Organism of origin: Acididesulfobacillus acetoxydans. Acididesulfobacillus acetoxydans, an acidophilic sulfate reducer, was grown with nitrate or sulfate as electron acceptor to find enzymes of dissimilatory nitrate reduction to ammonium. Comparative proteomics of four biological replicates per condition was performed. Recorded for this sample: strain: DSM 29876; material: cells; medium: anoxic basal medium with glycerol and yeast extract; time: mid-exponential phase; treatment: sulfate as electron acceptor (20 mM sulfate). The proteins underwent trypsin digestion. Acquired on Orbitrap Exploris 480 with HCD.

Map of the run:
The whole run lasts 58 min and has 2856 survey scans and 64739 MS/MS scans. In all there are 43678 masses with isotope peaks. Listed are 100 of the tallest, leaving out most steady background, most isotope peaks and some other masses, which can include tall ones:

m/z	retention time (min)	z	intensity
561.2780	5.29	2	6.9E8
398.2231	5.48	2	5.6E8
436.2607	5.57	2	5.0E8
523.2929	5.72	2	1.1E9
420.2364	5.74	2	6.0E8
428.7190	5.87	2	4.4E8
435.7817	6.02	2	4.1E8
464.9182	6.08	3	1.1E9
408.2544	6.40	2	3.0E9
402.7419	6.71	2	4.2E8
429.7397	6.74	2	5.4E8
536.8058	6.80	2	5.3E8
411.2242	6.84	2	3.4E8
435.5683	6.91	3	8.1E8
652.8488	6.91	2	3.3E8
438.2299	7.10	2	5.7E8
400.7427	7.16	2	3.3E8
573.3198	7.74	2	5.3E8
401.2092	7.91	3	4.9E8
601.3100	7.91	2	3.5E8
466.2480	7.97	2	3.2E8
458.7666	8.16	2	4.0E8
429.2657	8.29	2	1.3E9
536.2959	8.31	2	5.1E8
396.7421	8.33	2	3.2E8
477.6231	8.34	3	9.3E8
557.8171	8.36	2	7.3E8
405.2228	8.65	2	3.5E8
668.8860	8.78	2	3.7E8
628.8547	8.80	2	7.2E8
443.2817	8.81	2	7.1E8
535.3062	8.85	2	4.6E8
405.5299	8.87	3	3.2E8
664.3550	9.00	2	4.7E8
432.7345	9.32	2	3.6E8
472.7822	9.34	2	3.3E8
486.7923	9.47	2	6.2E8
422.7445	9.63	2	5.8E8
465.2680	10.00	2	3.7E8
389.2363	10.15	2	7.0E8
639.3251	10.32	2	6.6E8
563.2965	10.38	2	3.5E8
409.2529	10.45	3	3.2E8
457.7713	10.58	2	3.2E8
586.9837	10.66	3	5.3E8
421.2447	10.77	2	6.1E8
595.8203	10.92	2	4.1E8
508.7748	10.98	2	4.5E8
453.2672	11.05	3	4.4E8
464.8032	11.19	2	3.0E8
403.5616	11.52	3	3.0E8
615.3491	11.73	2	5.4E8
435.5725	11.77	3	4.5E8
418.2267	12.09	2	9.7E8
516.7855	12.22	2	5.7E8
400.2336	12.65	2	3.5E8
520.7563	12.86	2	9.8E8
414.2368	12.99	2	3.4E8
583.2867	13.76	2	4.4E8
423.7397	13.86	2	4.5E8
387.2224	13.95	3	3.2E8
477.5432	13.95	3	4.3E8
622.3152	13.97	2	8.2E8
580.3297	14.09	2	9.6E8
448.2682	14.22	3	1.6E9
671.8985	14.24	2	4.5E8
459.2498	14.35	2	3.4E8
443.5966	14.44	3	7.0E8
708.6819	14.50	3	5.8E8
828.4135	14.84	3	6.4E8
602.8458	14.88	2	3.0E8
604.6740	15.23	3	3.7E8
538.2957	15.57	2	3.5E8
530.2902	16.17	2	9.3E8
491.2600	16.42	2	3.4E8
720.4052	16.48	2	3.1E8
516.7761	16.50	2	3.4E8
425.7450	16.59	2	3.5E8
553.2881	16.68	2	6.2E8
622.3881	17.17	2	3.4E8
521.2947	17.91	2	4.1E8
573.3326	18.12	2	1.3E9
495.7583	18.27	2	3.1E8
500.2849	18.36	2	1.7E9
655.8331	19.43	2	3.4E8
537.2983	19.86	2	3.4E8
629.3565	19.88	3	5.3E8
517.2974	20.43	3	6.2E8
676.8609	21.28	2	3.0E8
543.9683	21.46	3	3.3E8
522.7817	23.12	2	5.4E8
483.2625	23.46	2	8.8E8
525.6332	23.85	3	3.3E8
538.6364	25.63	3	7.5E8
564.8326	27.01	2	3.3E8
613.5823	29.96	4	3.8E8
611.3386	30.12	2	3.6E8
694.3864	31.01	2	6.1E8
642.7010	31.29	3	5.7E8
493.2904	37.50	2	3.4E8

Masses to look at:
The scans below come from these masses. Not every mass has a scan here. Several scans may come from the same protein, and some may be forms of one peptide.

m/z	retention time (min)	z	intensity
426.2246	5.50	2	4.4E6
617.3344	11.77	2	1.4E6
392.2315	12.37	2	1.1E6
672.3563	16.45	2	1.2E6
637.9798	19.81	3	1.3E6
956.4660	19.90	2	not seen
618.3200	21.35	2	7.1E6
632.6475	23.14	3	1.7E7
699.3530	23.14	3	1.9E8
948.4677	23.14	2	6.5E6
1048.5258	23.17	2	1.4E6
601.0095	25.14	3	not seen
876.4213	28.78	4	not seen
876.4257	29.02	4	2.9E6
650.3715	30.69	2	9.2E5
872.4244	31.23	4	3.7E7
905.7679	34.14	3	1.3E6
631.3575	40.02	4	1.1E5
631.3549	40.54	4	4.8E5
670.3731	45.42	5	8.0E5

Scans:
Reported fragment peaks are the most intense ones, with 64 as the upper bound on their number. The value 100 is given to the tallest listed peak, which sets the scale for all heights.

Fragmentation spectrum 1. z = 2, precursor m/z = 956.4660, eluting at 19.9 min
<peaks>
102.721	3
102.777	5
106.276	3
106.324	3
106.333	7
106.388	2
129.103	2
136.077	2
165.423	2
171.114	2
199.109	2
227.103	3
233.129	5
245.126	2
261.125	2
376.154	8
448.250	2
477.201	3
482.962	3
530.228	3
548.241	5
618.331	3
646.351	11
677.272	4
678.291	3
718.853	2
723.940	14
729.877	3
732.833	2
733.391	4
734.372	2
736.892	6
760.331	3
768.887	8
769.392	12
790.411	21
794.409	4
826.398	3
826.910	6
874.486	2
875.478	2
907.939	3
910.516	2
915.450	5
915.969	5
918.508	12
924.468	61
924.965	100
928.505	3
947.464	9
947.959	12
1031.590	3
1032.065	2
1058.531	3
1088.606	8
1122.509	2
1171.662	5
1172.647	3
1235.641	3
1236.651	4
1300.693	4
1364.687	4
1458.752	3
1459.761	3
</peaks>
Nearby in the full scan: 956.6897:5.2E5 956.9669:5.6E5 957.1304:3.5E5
Likeliest peptide: PYDTAEM(ox)GLKGSPTSVSR [very strong]
Source protein: Electron transfer flavoprotein small subunit (DEACI_2541, A0A8S0WZA0)
Peak identities: 448.250 y4 | 646.351 y6 | 733.391 y7 | 790.411 y8 | 918.508 y9 | 1031.590 y10 | 1088.606 y11 | 1235.641 y12 | 618.331 y12 2+ | 1364.687 y13 | 768.887 y15 2+ | 826.398 y16 2+ | 907.939 y17 2+ | 261.125 b2 | 376.154 b3 | 477.201 b4 | 548.241 b5 | 677.272 b6 | 1122.509 b10 | 732.833 b14 2+ | 245.126 y2-NH3 | 1300.693 y13-CH4SO | 736.892 y15-CH4SO 2+ | 794.409 y16-CH4SO 2+ | 530.228 b5-H2O | 233.129 a2 | 924.468 prec-CH4SO 2+ | 947.464 prec-H2O 2+ | 947.959 prec-NH3 2+ | 136.077 immonium Y | 769.392 y15 2+ iso1 | 924.965 prec-CH4SO 2+ iso1 | 1236.651 y12 iso1

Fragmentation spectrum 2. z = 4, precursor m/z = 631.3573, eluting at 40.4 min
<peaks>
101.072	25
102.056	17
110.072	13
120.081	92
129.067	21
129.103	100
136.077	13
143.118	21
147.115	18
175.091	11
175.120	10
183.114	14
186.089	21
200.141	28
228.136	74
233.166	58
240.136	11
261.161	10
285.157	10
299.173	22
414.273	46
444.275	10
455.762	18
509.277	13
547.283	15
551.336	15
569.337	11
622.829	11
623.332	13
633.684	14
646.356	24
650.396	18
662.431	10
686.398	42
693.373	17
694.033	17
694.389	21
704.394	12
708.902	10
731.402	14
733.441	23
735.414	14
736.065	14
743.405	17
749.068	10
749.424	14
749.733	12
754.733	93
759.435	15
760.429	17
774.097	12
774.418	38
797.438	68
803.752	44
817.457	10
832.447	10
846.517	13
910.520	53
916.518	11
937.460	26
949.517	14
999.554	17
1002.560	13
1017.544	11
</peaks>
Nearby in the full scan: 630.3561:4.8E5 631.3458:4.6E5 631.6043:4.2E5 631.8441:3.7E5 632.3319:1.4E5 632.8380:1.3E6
Likeliest peptide: GAVANLVEKVFQENIIM(ox)VHPAVK [very strong]
Source protein: Electron transfer flavoprotein small subunit (DEACI_2541, A0A8S0WZA0)
Peak identities: 147.115 y1 | 414.273 y4 | 551.336 y5 | 650.396 y6 | 797.438 y7 | 910.520 y8 | 455.762 y8 2+ | 569.337 y10 2+ | 949.517 y16 2+ | 129.067 b2 | 228.136 b3 | 299.173 b4 | 693.373 b13 2+ | 736.065 b20 3+ | 129.103 y1-H2O | 733.441 y7-CH4SO | 509.277 b6-NH3 | 101.072 a2 | 200.141 a3 | 285.157 int VAN | 102.056 immonium E | 110.072 immonium H | 120.081 immonium F

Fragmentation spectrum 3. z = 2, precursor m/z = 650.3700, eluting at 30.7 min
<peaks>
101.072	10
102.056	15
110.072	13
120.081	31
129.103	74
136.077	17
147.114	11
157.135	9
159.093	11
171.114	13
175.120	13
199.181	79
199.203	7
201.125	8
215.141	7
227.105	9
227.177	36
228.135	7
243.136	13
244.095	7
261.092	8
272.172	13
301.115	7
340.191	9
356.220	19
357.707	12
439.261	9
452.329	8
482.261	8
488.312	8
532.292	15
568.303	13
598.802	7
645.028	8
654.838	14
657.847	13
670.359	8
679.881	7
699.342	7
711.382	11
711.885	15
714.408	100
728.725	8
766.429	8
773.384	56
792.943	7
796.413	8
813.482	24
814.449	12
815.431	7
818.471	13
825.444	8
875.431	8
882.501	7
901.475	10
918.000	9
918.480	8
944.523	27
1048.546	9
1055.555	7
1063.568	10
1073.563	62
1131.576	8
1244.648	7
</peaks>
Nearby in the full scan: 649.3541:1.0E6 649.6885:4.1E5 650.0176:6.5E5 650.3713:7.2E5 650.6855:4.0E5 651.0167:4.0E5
Likeliest peptide: LIEMVPELVEK [very strong]
Source protein: Sporulation protein YtfJ (Spore_YtfJ) (DEACI_1997, A0A8S0WY78)
Peak identities: 147.114 y1 | 488.312 y4 | 714.408 y6 | 357.707 y6 2+ | 813.482 y7 | 944.523 y8 | 1073.563 y9 | 227.177 b2 | 356.220 b3 | 129.103 y1-H2O | 1055.555 y9-H2O | 199.181 a2 | 340.191 int PEL | 439.261 int VPEL | 568.303 int PELVE | 102.056 immonium E

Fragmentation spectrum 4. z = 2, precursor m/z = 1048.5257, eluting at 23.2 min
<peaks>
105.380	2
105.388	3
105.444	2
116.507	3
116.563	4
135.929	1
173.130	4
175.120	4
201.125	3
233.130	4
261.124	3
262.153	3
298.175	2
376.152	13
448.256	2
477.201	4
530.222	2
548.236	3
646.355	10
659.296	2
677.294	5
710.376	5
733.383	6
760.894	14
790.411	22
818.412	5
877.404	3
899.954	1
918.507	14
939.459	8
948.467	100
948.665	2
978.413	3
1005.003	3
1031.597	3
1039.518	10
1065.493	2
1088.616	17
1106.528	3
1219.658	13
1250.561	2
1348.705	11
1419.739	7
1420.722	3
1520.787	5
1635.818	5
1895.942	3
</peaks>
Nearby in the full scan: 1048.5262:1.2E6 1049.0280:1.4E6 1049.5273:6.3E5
Compared with scan 1, the neutral mass is about 184.12 Da heavier. Shared peaks include scan 1's y4, y6, y7, y8, y9, y10 and y11. Moved by the same mass, divided by the ion's charge: scan 1's y12 to 1419.739 (y14 here), y12 2+ to 710.376 (y14 2+ here).
Likeliest peptide: SLPYDTAEMGLKGSPTSVSR [very strong]
Source protein: Electron transfer flavoprotein small subunit (DEACI_2541, A0A8S0WZA0)
Peak identities: 175.120 y1 | 262.153 y2 | 448.256 y4 | 646.355 y6 | 733.383 y7 | 790.411 y8 | 918.507 y9 | 1031.597 y10 | 1088.616 y11 | 1219.658 y12 | 1348.705 y13 | 1419.739 y14 | 710.376 y14 2+ | 1520.787 y15 | 760.894 y15 2+ | 1635.818 y16 | 818.412 y16 2+ | 899.954 y17 2+ | 1895.942 y18 | 948.467 y18 2+ | 1005.003 y19 2+ | 201.125 b2 | 298.175 b3 | 877.404 b8 | 939.459 y18-H2O 2+ | 173.130 a2 | 1039.518 prec-H2O 2+ | 233.130 int PY-CO | 261.124 int PY | 376.152 int PYD | 477.201 int PYDT | 548.236 int PYDTA

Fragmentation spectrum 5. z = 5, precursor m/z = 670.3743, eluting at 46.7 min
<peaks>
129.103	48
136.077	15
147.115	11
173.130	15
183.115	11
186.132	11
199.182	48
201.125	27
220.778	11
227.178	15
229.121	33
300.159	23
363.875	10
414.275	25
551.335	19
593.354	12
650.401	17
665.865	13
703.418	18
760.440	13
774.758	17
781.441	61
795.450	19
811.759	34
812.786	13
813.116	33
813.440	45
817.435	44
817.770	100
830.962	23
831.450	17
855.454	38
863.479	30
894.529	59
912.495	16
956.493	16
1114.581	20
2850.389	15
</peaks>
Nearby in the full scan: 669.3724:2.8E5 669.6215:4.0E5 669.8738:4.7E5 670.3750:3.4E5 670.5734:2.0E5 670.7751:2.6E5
Compared with scan 2, the neutral mass is about 825.44 Da heavier. Shared peaks include that scan's y1, y4, y5 and y6.
Likeliest peptide: IDATTDPKGAVANLVEKVFQENIIMVHPAVK [strong]
Source protein: Electron transfer flavoprotein small subunit (DEACI_2541, A0A8S0WZA0)
Peak identities: 147.115 y1 | 414.275 y4 | 551.335 y5 | 650.401 y6 | 781.441 y7 | 894.529 y8 | 760.440 y20 3+ | 229.121 b2 | 300.159 b3 | 129.103 y1-H2O | 201.125 a2

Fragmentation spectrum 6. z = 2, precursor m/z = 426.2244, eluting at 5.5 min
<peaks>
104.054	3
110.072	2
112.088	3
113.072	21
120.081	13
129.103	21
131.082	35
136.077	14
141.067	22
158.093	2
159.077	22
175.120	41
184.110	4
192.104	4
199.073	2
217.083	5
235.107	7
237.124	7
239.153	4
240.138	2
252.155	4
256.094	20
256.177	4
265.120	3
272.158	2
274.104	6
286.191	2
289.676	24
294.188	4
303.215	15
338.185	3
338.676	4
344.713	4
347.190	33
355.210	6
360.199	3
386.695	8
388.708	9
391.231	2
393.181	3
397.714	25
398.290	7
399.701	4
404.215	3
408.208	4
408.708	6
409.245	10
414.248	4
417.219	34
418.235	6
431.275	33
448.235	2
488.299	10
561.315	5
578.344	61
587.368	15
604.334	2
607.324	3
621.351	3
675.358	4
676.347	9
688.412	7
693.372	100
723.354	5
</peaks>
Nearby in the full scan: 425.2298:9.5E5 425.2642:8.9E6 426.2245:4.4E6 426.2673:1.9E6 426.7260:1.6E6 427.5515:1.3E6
Likeliest peptide: GTDFQKR [very strong]
Source protein: Methylated-DNA--protein-cysteine methyltransferase (DEACI_1070, A0A8S0XVN8)
Peak identities: 175.120 y1 | 303.215 y2 | 431.275 y3 | 578.344 y4 | 289.676 y4 2+ | 693.372 y5 | 347.190 y5 2+ | 397.714 y6 2+ | 159.077 b2 | 274.104 b3 | 158.093 y1-NH3 | 286.191 y2-NH3 | 414.248 y3-NH3 | 561.315 y4-NH3 | 675.358 y5-H2O | 676.347 y5-NH3 | 338.185 y5-H2O 2+ | 338.676 y5-NH3 2+ | 388.708 y6-H2O 2+ | 141.067 b2-H2O | 256.094 b3-H2O | 131.082 a2 | 417.219 prec-H2O 2+ | 199.073 int TD-H2O | 217.083 int TD | 112.088 immonium R-NH3 | 120.081 immonium F

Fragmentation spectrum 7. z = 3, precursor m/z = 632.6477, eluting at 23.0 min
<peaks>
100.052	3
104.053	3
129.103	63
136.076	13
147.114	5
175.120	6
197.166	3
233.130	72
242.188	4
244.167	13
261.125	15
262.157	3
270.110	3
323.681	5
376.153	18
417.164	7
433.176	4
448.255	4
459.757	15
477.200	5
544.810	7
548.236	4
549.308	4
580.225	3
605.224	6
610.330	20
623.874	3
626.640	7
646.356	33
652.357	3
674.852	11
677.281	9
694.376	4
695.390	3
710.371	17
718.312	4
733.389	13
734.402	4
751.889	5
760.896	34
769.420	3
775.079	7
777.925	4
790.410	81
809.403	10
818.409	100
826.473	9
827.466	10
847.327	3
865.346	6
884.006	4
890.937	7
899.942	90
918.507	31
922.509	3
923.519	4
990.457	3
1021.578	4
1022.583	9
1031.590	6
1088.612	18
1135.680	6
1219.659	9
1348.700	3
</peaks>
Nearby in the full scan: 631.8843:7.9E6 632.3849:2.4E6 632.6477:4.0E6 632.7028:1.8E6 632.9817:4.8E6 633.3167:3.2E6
Compared with scan 1, this peptide measures about 16.00 Da lighter. Recurring here: that scan's b6, y4, y6, y7, y8, y9, y10 and y11. Shifted by that mass, divided by the ion's charge: that scan's y12 to 1219.659, y12 2+ to 610.330, y13 to 1348.700, y15 2+ to 760.896, y16 2+ to 818.409.
Likeliest peptide: PYDTAEMGLKGSPTSVSR [very strong]
Source protein: Electron transfer flavoprotein small subunit (DEACI_2541, A0A8S0WZA0)
Peak identities: 175.120 y1 | 448.255 y4 | 549.308 y5 | 646.356 y6 | 323.681 y6 2+ | 733.389 y7 | 790.410 y8 | 918.507 y9 | 459.757 y9 2+ | 1031.590 y10 | 1088.612 y11 | 544.810 y11 2+ | 1219.659 y12 | 610.330 y12 2+ | 1348.700 y13 | 674.852 y13 2+ | 710.371 y14 2+ | 760.896 y15 2+ | 818.409 y16 2+ | 899.942 y17 2+ | 261.125 b2 | 376.153 b3 | 477.200 b4 | 548.236 b5 | 677.281 b6 | 865.346 b8 | 751.889 y15-H2O 2+ | 809.403 y16-H2O 2+ | 890.937 y17-H2O 2+ | 847.327 b8-H2O | 233.130 a2 | 626.640 prec-H2O 3+ | 242.188 int LK | 417.164 int DTAE | 433.176 int TAEM | 104.053 immonium M | 136.076 immonium Y

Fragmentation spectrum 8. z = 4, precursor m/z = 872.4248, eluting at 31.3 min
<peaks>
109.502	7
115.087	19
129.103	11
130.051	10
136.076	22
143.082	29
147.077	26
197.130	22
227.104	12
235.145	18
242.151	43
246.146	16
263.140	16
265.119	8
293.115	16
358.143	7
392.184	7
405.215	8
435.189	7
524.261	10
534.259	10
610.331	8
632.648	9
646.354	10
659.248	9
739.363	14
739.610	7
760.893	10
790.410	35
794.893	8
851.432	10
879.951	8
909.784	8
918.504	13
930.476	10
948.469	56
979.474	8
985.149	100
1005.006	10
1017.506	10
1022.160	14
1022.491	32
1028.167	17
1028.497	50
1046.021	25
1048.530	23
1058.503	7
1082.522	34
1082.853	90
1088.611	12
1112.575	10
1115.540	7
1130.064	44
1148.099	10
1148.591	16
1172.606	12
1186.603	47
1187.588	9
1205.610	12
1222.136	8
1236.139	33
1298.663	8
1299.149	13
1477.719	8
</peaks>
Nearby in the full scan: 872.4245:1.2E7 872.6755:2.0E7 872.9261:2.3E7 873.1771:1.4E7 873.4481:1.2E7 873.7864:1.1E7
Relative to scan 4, the neutral mass is about 1390.63 Da heavier. Shared peaks include that scan's y6, y8, y9, y11, y15 2+, y18 2+ and y19 2+.
Likeliest peptide: AAVYEPEMWDAKSLPYDTAEMGLKGSPTSVSR [very strong]
Source protein: Electron transfer flavoprotein small subunit (DEACI_2541, A0A8S0WZA0)
Peak identities: 646.354 y6 | 790.410 y8 | 918.504 y9 | 1088.611 y11 | 610.331 y12 2+ | 760.893 y15 2+ | 948.469 y18 2+ | 632.648 y18 3+ | 1005.006 y19 2+ | 1048.530 y20 2+ | 1112.575 y21 2+ | 1148.099 y22 2+ | 1205.610 y23 2+ | 1298.663 y24 2+ | 909.784 y25 3+ | 985.149 y27 3+ | 1028.167 y28 3+ | 1082.522 y29 3+ | 1115.540 y30 3+ | 143.082 b2 | 242.151 b3 | 405.215 b4 | 534.259 b5 | 115.087 a2 | 227.104 int EP | 235.145 int VY-CO | 263.140 int VY | 265.119 int YE-CO | 293.115 int YE | 358.143 int PEM | 392.184 int VYE | 136.076 immonium Y | 1028.497 y28 3+ iso1 | 1082.853 y29 3+ iso1 | 1148.591 y22 2+ iso1

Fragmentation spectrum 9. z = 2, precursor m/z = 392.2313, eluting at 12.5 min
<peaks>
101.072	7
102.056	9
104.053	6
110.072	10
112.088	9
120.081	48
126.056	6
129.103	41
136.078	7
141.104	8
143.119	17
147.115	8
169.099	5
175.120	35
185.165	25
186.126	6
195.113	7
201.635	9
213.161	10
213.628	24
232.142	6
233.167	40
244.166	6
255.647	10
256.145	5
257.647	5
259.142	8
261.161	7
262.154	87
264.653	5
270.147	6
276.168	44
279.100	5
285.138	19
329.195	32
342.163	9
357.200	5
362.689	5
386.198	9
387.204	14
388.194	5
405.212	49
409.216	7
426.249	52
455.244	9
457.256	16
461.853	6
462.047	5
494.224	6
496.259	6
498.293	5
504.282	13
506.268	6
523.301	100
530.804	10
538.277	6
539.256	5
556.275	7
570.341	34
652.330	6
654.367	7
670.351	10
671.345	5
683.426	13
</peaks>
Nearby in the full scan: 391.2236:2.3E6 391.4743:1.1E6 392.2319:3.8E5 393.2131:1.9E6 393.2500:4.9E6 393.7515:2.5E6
Likeliest peptide: IFPPPGR [moderate]
Source protein: Electron transfer flavoprotein small subunit (DEACI_2541, A0A8S0WZA0), if the peptide is right
Peak identities: 175.120 y1 | 232.142 y2 | 329.195 y3 | 426.249 y4 | 213.628 y4 2+ | 523.301 y5 | 262.154 y5 2+ | 261.161 b2 | 233.167 a2 | 195.113 int PP | 112.088 immonium R-NH3 | 120.081 immonium F

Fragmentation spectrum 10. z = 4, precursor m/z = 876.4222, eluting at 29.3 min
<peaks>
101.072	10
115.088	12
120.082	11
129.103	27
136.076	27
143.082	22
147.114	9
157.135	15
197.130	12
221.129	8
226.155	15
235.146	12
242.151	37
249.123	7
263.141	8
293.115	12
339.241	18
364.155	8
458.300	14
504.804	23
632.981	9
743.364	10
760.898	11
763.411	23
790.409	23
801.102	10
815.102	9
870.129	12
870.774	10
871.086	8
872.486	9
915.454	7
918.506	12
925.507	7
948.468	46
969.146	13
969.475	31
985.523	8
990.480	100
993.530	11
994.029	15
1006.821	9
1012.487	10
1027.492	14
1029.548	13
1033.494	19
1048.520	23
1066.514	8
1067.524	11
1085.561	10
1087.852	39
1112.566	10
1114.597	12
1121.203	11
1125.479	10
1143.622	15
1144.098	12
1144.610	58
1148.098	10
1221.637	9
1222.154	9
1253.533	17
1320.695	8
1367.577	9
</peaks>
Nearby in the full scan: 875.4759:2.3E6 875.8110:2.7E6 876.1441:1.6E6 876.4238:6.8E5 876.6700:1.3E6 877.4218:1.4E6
Relative to scan 8, this peptide measures about 15.99 Da heavier. Shared peaks include that scan's b3, y8, y9, y15 2+, y18 2+, y20 2+, y21 2+ and y22 2+. Shifted by that mass, divided by the ion's charge: scan 8's y27 3+ to 990.480, y28 3+ to 1033.494, y29 3+ to 1087.852.
Likeliest peptide: AAVYEPEM(ox)WDAKSLPYDTAEMGLKGSPTSVSR [strong]
Source protein: Electron transfer flavoprotein small subunit (DEACI_2541, A0A8S0WZA0)
Peak identities: 790.409 y8 | 918.506 y9 | 760.898 y15 2+ | 948.468 y18 2+ | 1048.520 y20 2+ | 1112.566 y21 2+ | 1148.098 y22 2+ | 990.480 y27 3+ | 1033.494 y28 3+ | 1087.852 y29 3+ | 143.082 b2 | 242.151 b3 | 115.088 a2 | 136.076 immonium Y

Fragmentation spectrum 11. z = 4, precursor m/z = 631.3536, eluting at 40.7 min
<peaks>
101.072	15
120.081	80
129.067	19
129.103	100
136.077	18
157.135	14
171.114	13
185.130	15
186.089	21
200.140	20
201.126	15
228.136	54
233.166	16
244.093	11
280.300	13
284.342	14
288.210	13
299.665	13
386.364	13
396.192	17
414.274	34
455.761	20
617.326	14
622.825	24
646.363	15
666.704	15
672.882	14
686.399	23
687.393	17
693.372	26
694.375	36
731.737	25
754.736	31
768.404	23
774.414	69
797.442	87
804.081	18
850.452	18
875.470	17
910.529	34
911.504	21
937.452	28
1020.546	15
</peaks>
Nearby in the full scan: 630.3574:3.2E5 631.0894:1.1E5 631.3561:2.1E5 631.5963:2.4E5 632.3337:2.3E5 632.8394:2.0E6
The same precursor as scan 2 and at about the same time. Recurring here: scan 2's b2, b3, b13 2+, y4, y7, y8 and y8 2+.
Likeliest peptide: GAVANLVEKVFQENIIM(ox)VHPAVK [strong]
Source protein: Electron transfer flavoprotein small subunit (DEACI_2541, A0A8S0WZA0)
Peak identities: 414.274 y4 | 797.442 y7 | 910.529 y8 | 455.761 y8 2+ | 129.067 b2 | 228.136 b3 | 693.372 b13 2+ | 129.103 y1-H2O | 396.192 b5-NH3 | 101.072 a2 | 200.140 a3 | 120.081 immonium F

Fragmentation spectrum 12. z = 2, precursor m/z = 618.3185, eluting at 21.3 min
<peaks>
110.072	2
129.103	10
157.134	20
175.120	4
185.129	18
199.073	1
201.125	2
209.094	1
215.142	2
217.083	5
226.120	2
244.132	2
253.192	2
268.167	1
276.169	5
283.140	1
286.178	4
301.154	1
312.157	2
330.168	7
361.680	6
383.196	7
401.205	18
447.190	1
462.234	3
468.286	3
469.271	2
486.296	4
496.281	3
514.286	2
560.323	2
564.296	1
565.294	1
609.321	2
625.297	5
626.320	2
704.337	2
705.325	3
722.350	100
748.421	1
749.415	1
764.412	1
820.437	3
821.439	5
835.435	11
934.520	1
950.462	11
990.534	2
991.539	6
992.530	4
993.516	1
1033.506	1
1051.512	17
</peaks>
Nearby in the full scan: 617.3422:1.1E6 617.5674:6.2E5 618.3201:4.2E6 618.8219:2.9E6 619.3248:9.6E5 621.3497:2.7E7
Likeliest peptide: ALTDIPYGETR [very strong]
Source protein: Methylated-DNA--protein-cysteine methyltransferase (DEACI_1070, A0A8S0XVN8)
Peak identities: 175.120 y1 | 276.169 y2 | 462.234 y4 | 625.297 y5 | 722.350 y6 | 361.680 y6 2+ | 835.435 y7 | 950.462 y8 | 1051.512 y9 | 185.129 b2 | 286.178 b3 | 401.205 b4 | 514.286 b5 | 704.337 y6-H2O | 705.325 y6-NH3 | 1033.506 y9-H2O | 268.167 b3-H2O | 383.196 b4-H2O | 496.281 b5-H2O | 157.134 a2 | 486.296 a5 | 609.321 prec-H2O 2+ | 199.073 int TD-H2O | 215.142 int LT | 217.083 int TD | 312.157 int LTD-H2O | 330.168 int LTD | 447.190 int PYGE

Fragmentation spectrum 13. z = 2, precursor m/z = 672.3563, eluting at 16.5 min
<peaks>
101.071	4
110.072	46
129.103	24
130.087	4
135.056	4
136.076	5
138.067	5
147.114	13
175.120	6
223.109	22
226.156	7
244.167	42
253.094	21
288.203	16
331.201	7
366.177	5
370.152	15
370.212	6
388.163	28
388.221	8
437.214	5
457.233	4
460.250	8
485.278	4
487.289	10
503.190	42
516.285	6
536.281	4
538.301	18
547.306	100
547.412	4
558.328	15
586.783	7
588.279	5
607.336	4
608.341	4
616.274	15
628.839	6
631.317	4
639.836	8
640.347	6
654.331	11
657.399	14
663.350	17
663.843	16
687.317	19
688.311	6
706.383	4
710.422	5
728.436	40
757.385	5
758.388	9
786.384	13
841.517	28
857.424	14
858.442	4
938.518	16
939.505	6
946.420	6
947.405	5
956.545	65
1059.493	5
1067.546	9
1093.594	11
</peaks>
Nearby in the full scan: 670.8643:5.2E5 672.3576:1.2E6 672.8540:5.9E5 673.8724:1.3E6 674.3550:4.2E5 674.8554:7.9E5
Likeliest peptide: SYHDIAVAVGSPK [very strong]
Source protein: Methylated-DNA--protein-cysteine methyltransferase (DEACI_1070, A0A8S0XVN8)
Peak identities: 147.114 y1 | 244.167 y2 | 331.201 y3 | 388.221 y4 | 487.289 y5 | 558.328 y6 | 657.399 y7 | 728.436 y8 | 841.517 y9 | 956.545 y10 | 1093.594 y11 | 547.306 y11 2+ | 628.839 y12 2+ | 388.163 b3 | 503.190 b4 | 616.274 b5 | 687.317 b6 | 786.384 b7 | 857.424 b8 | 129.103 y1-H2O | 130.087 y1-NH3 | 226.156 y2-H2O | 370.212 y4-H2O | 710.422 y8-H2O | 538.301 y11-H2O 2+ | 370.152 b3-H2O | 223.109 a2 | 588.279 a5 | 758.388 a7 | 663.350 prec-H2O 2+ | 663.843 prec-NH3 2+ | 253.094 int HD | 366.177 int HDI | 437.214 int HDIA | 110.072 immonium H | 136.076 immonium Y

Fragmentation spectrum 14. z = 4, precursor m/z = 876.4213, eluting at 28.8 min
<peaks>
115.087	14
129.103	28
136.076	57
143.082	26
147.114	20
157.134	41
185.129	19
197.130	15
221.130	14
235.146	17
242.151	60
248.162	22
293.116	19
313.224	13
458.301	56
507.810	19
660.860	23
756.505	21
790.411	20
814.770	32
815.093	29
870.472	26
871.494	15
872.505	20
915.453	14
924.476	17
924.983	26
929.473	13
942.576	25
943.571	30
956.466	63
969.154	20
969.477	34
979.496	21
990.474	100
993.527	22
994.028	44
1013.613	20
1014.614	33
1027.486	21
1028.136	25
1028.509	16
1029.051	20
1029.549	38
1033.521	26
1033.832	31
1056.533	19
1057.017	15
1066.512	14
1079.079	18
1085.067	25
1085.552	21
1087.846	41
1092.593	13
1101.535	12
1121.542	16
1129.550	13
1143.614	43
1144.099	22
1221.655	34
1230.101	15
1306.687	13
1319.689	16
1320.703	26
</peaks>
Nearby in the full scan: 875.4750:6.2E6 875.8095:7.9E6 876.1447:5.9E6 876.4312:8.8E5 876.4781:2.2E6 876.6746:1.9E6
Same precursor as scan 10. A modification may sit on another residue here, which would move the fragments between the two sites. The peaks in common include scan 10's b2, b3, y8, y27 3+ and y29 3+.
Likeliest peptide: AAVYEPEMWDAKSLPYDTAEM(ox)GLKGSPTSVSR [weak]
Source protein: Electron transfer flavoprotein small subunit (DEACI_2541, A0A8S0WZA0), if the peptide is right
Peak identities: 790.411 y8 | 956.466 y18 2+ | 990.474 y27 3+ | 1087.846 y29 3+ | 143.082 b2 | 242.151 b3 | 115.087 a2 | 136.076 immonium Y

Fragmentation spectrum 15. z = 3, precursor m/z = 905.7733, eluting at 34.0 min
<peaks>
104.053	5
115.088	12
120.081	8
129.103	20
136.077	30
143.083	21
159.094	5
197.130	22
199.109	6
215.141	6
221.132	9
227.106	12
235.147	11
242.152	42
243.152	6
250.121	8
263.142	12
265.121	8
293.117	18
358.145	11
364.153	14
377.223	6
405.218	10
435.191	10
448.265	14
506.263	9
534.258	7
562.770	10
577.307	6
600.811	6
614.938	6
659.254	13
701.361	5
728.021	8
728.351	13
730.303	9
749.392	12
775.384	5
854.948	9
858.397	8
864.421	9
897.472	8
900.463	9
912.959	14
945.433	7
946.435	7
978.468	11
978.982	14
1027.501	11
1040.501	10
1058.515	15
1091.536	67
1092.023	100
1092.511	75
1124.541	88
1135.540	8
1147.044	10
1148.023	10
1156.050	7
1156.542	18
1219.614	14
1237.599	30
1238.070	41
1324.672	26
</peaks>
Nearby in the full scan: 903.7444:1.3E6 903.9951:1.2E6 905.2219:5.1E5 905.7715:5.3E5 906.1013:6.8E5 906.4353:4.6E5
Against scan 8, the neutral mass is about 771.37 Da lighter. The peaks in common include scan 8's b2, b3, b4 and b5. Moved by the same mass, divided by the ion's charge: scan 8's y18 2+ to 562.770 (y10 2+ here), y24 2+ to 912.959 (y16 2+ here).
Likeliest peptide: AAVYEPEMWDAKSLPYDTAEMGLK [strong]
Source protein: Electron transfer flavoprotein small subunit (DEACI_2541, A0A8S0WZA0)
Peak identities: 448.265 y4 | 577.307 y5 | 749.392 y7 | 864.421 y8 | 1027.501 y9 | 1124.541 y10 | 562.770 y10 2+ | 1237.599 y11 | 1324.672 y12 | 912.959 y16 2+ | 978.468 y17 2+ | 1091.536 y19 2+ | 1156.050 y20 2+ | 143.083 b2 | 242.152 b3 | 405.218 b4 | 534.258 b5 | 129.103 y1-H2O | 1219.614 y11-H2O | 1147.044 y20-H2O 2+ | 115.088 a2 | 377.223 a4 | 506.263 a5 | 358.145 int PEM | 659.254 int PEMWD | 104.053 immonium M | 136.077 immonium Y | 159.094 immonium W | 1156.542 y20 2+ iso1

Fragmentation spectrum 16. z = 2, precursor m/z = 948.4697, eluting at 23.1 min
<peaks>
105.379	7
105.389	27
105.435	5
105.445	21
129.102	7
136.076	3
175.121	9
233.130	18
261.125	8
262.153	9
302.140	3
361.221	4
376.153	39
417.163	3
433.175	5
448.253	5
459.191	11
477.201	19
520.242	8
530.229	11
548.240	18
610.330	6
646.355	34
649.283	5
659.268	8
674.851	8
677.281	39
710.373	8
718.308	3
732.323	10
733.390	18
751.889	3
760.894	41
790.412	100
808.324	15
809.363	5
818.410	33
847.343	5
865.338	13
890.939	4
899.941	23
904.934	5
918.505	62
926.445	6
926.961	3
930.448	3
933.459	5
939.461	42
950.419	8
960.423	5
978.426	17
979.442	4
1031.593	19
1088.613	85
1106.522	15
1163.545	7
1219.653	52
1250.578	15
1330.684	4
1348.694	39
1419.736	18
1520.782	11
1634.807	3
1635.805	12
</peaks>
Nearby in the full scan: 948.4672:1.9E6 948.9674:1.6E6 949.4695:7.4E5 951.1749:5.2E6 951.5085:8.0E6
The same neutral mass as scan 7, at another charge and at about the same time. Shared peaks include that scan's y12, y12 2+, y13, y13 2+, y14 2+, y15 2+, y16 2+ and y17 2+.
Likeliest peptide: PYDTAEMGLKGSPTSVSR [very strong]
Source protein: Electron transfer flavoprotein small subunit (DEACI_2541, A0A8S0WZA0)
Peak identities: 175.121 y1 | 262.153 y2 | 361.221 y3 | 448.253 y4 | 646.355 y6 | 733.390 y7 | 790.412 y8 | 918.505 y9 | 1031.593 y10 | 1088.613 y11 | 1219.653 y12 | 610.330 y12 2+ | 1348.694 y13 | 674.851 y13 2+ | 1419.736 y14 | 710.373 y14 2+ | 1520.782 y15 | 760.894 y15 2+ | 1635.805 y16 | 818.410 y16 2+ | 899.941 y17 2+ | 261.125 b2 | 376.153 b3 | 477.201 b4 | 548.240 b5 | 677.281 b6 | 808.324 b7 | 865.338 b8 | 978.426 b9 | 1106.522 b10 | 1163.545 b11 | 1250.578 b12 | 1330.684 y13-H2O | 751.889 y15-H2O 2+ | 890.939 y17-H2O 2+ | 459.191 b4-H2O | 530.229 b5-H2O | 659.268 b6-H2O | 960.423 b9-H2O | 233.130 a2 | 520.242 a5 | 649.283 a6 | 939.461 prec-H2O 2+ | 417.163 int DTAE | 433.175 int TAEM | 136.076 immonium Y

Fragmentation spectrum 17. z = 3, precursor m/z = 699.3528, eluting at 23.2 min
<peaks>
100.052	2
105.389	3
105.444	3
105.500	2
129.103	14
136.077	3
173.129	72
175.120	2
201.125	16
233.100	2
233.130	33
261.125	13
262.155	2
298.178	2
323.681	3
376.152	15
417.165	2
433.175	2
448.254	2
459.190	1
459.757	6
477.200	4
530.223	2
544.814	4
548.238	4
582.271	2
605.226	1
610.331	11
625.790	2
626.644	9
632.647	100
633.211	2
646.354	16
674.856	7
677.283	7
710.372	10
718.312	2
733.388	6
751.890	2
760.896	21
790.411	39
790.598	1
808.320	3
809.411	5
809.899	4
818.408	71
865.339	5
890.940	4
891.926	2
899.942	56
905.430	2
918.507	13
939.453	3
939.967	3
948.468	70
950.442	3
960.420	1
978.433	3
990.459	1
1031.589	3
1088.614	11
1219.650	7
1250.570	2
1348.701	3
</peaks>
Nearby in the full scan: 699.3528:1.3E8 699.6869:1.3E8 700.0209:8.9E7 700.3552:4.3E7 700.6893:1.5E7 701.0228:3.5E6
Same neutral mass as scan 4, at another charge and at about the same time. Recurring here: that scan's y11, y12, y13, y14 2+, y15 2+, y16 2+, y17 2+ and y18 2+.
Likeliest peptide: SLPYDTAEMGLKGSPTSVSR [very strong]
Source protein: Electron transfer flavoprotein small subunit (DEACI_2541, A0A8S0WZA0)
Peak identities: 175.120 y1 | 262.155 y2 | 448.254 y4 | 646.354 y6 | 323.681 y6 2+ | 733.388 y7 | 790.411 y8 | 918.507 y9 | 459.757 y9 2+ | 1031.589 y10 | 1088.614 y11 | 544.814 y11 2+ | 1219.650 y12 | 610.331 y12 2+ | 1348.701 y13 | 674.856 y13 2+ | 710.372 y14 2+ | 760.896 y15 2+ | 818.408 y16 2+ | 899.942 y17 2+ | 948.468 y18 2+ | 632.647 y18 3+ | 201.125 b2 | 298.178 b3 | 751.890 y15-H2O 2+ | 809.411 y16-H2O 2+ | 809.899 y16-NH3 2+ | 890.940 y17-H2O 2+ | 173.129 a2 | 233.130 int PY-CO | 261.125 int PY | 376.152 int PYD | 417.165 int DTAE | 433.175 int TAEM | 477.200 int PYDT | 548.238 int PYDTA | 677.283 int PYDTAE | 136.077 immonium Y

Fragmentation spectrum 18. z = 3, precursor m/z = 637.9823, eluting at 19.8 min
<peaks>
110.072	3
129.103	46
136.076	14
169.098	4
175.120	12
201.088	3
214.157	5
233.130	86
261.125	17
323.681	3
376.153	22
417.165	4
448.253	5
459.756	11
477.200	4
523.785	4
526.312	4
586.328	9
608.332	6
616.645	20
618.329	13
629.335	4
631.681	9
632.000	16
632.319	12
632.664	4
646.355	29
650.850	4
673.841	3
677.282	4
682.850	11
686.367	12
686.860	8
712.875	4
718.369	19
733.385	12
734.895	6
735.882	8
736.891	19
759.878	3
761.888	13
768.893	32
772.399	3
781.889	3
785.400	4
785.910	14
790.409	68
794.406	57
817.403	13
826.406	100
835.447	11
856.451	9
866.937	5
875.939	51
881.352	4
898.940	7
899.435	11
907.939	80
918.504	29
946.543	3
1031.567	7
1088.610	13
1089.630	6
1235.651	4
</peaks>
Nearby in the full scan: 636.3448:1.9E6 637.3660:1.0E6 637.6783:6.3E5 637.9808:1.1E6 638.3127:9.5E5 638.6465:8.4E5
The same neutral mass as scan 1, in a different charge state and at about the same time. Recurring here: scan 1's y8, y9, y11, y12, y12 2+, y15 2+, y16 2+ and y17 2+.
Likeliest peptide: PYDTAEM(ox)GLKGSPTSVSR [very strong]
Source protein: Electron transfer flavoprotein small subunit (DEACI_2541, A0A8S0WZA0)
Peak identities: 175.120 y1 | 448.253 y4 | 646.355 y6 | 323.681 y6 2+ | 733.385 y7 | 790.409 y8 | 918.504 y9 | 459.756 y9 2+ | 1088.610 y11 | 1235.651 y12 | 618.329 y12 2+ | 682.850 y13 2+ | 718.369 y14 2+ | 768.893 y15 2+ | 826.406 y16 2+ | 907.939 y17 2+ | 261.125 b2 | 376.153 b3 | 477.200 b4 | 677.282 b6 | 772.399 y8-H2O | 586.328 y12-CH4SO 2+ | 650.850 y13-CH4SO 2+ | 673.841 y13-H2O 2+ | 686.367 y14-CH4SO 2+ | 736.891 y15-CH4SO 2+ | 794.406 y16-CH4SO 2+ | 817.403 y16-H2O 2+ | 875.939 y17-CH4SO 2+ | 898.940 y17-H2O 2+ | 233.130 a2 | 616.645 prec-CH4SO 3+ | 201.088 int AE | 417.165 int DTAE | 136.076 immonium Y | 899.435 y17-H2O 2+ iso1

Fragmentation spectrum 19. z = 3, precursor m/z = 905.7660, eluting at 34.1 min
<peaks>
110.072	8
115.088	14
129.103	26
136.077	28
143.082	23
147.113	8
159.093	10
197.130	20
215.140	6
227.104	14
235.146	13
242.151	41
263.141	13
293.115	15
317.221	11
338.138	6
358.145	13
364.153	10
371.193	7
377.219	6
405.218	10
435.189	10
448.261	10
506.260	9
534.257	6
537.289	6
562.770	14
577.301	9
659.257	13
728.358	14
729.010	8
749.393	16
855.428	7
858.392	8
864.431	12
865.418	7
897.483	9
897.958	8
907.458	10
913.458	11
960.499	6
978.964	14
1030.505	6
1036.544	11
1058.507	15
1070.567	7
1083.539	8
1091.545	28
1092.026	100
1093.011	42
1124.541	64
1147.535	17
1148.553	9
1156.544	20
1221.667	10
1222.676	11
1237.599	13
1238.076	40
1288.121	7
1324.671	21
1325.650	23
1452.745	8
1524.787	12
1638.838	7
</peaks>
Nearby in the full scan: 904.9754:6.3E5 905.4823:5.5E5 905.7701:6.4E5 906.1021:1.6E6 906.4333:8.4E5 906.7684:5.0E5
Same precursor as scan 15 and at about the same time. The peaks in common include that scan's y4, y5, y7, y8, y10, y10 2+, y11 and y12.
Likeliest peptide: AAVYEPEMWDAKSLPYDTAEMGLK [very strong]
Source protein: Electron transfer flavoprotein small subunit (DEACI_2541, A0A8S0WZA0)
Peak identities: 147.113 y1 | 317.221 y3 | 448.261 y4 | 577.301 y5 | 749.393 y7 | 864.431 y8 | 1124.541 y10 | 562.770 y10 2+ | 1237.599 y11 | 1324.671 y12 | 1452.745 y13 | 1638.838 y15 | 143.082 b2 | 242.151 b3 | 405.218 b4 | 534.257 b5 | 129.103 y1-H2O | 1147.535 y20-NH3 2+ | 115.088 a2 | 377.219 a4 | 506.260 a5 | 358.145 int PEM | 659.257 int PEMWD | 136.077 immonium Y | 159.093 immonium W

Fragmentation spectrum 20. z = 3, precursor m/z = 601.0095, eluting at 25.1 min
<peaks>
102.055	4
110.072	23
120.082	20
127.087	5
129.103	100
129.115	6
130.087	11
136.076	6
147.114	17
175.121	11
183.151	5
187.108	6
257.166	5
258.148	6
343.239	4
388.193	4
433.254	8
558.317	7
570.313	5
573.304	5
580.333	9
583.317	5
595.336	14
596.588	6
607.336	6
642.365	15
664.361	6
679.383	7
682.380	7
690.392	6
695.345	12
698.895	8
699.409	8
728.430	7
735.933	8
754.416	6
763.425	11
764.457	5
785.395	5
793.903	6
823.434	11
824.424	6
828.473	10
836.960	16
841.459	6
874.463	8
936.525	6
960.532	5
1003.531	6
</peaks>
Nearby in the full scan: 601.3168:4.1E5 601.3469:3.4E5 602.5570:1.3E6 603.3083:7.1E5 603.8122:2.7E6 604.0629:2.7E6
Likeliest peptide: KFELPLHLKGTDFQK [very strong]
Source protein: Methylated-DNA--protein-cysteine methyltransferase (DEACI_1070, A0A8S0XVN8)
Peak identities: 147.114 y1 | 695.345 y6 | 823.434 y7 | 936.525 y8 | 642.365 y11 2+ | 698.895 y12 2+ | 763.425 y13 2+ | 836.960 y14 2+ | 728.430 b6 | 433.254 b7 2+ | 690.392 b12 2+ | 129.103 y1-H2O | 130.087 y1-NH3 | 258.148 y2-NH3 | 754.416 y13-H2O 2+ | 388.193 b3-NH3 | 595.336 prec-NH3 3+ | 102.055 immonium E | 110.072 immonium H | 120.082 immonium F

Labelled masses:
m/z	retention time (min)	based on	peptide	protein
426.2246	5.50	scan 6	GTDFQKR	Methylated-DNA--protein-cysteine methyltransferase (A0A8S0XVN8)
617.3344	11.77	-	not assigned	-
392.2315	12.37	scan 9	IFPPPGR (uncertain)	Electron transfer flavoprotein small subunit (A0A8S0WZA0), if the peptide is right
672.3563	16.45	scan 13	SYHDIAVAVGSPK	Methylated-DNA--protein-cysteine methyltransferase (A0A8S0XVN8)
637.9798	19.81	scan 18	PYDTAEM(ox)GLKGSPTSVSR	Electron transfer flavoprotein small subunit (A0A8S0WZA0)
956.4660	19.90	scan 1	PYDTAEM(ox)GLKGSPTSVSR	Electron transfer flavoprotein small subunit (A0A8S0WZA0)
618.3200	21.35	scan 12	ALTDIPYGETR	Methylated-DNA--protein-cysteine methyltransferase (A0A8S0XVN8)
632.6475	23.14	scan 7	PYDTAEMGLKGSPTSVSR	Electron transfer flavoprotein small subunit (A0A8S0WZA0)
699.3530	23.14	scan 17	SLPYDTAEMGLKGSPTSVSR	Electron transfer flavoprotein small subunit (A0A8S0WZA0)
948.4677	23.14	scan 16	PYDTAEMGLKGSPTSVSR	Electron transfer flavoprotein small subunit (A0A8S0WZA0)
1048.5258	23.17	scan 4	SLPYDTAEMGLKGSPTSVSR	Electron transfer flavoprotein small subunit (A0A8S0WZA0)
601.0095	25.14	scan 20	KFELPLHLKGTDFQK	Methylated-DNA--protein-cysteine methyltransferase (A0A8S0XVN8)
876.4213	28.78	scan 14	AAVYEPEMWDAKSLPYDTAEM(ox)GLKGSPTSVSR (uncertain)	Electron transfer flavoprotein small subunit (A0A8S0WZA0), if the peptide is right
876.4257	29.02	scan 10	AAVYEPEM(ox)WDAKSLPYDTAEMGLKGSPTSVSR	Electron transfer flavoprotein small subunit (A0A8S0WZA0)
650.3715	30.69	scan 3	LIEMVPELVEK	Sporulation protein YtfJ (Spore_YtfJ) (A0A8S0WY78)
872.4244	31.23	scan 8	AAVYEPEMWDAKSLPYDTAEMGLKGSPTSVSR	Electron transfer flavoprotein small subunit (A0A8S0WZA0)
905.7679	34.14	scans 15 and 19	AAVYEPEMWDAKSLPYDTAEMGLK	Electron transfer flavoprotein small subunit (A0A8S0WZA0)
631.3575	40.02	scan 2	GAVANLVEKVFQENIIM(ox)VHPAVK	Electron transfer flavoprotein small subunit (A0A8S0WZA0)
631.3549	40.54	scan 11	GAVANLVEKVFQENIIM(ox)VHPAVK	Electron transfer flavoprotein small subunit (A0A8S0WZA0)
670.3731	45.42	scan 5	IDATTDPKGAVANLVEKVFQENIIMVHPAVK	Electron transfer flavoprotein small subunit (A0A8S0WZA0)

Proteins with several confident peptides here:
- Scans 1, 2, 4, 5, 7, 8, 10, 11, 15, 16, 17, 18 and 19: 6 peptides of Electron transfer flavoprotein small subunit (DEACI_2541, A0A8S0WZA0). These scans cover residues 199-230 and 243-273 of its 277 residues. Scans 9 and 14 may belong here too.
- Scans 6, 12, 13 and 20: 4 peptides of Methylated-DNA--protein-cysteine methyltransferase (DEACI_1070, A0A8S0XVN8). These scans cover residues 300-315 and 319-342 of its 399 residues.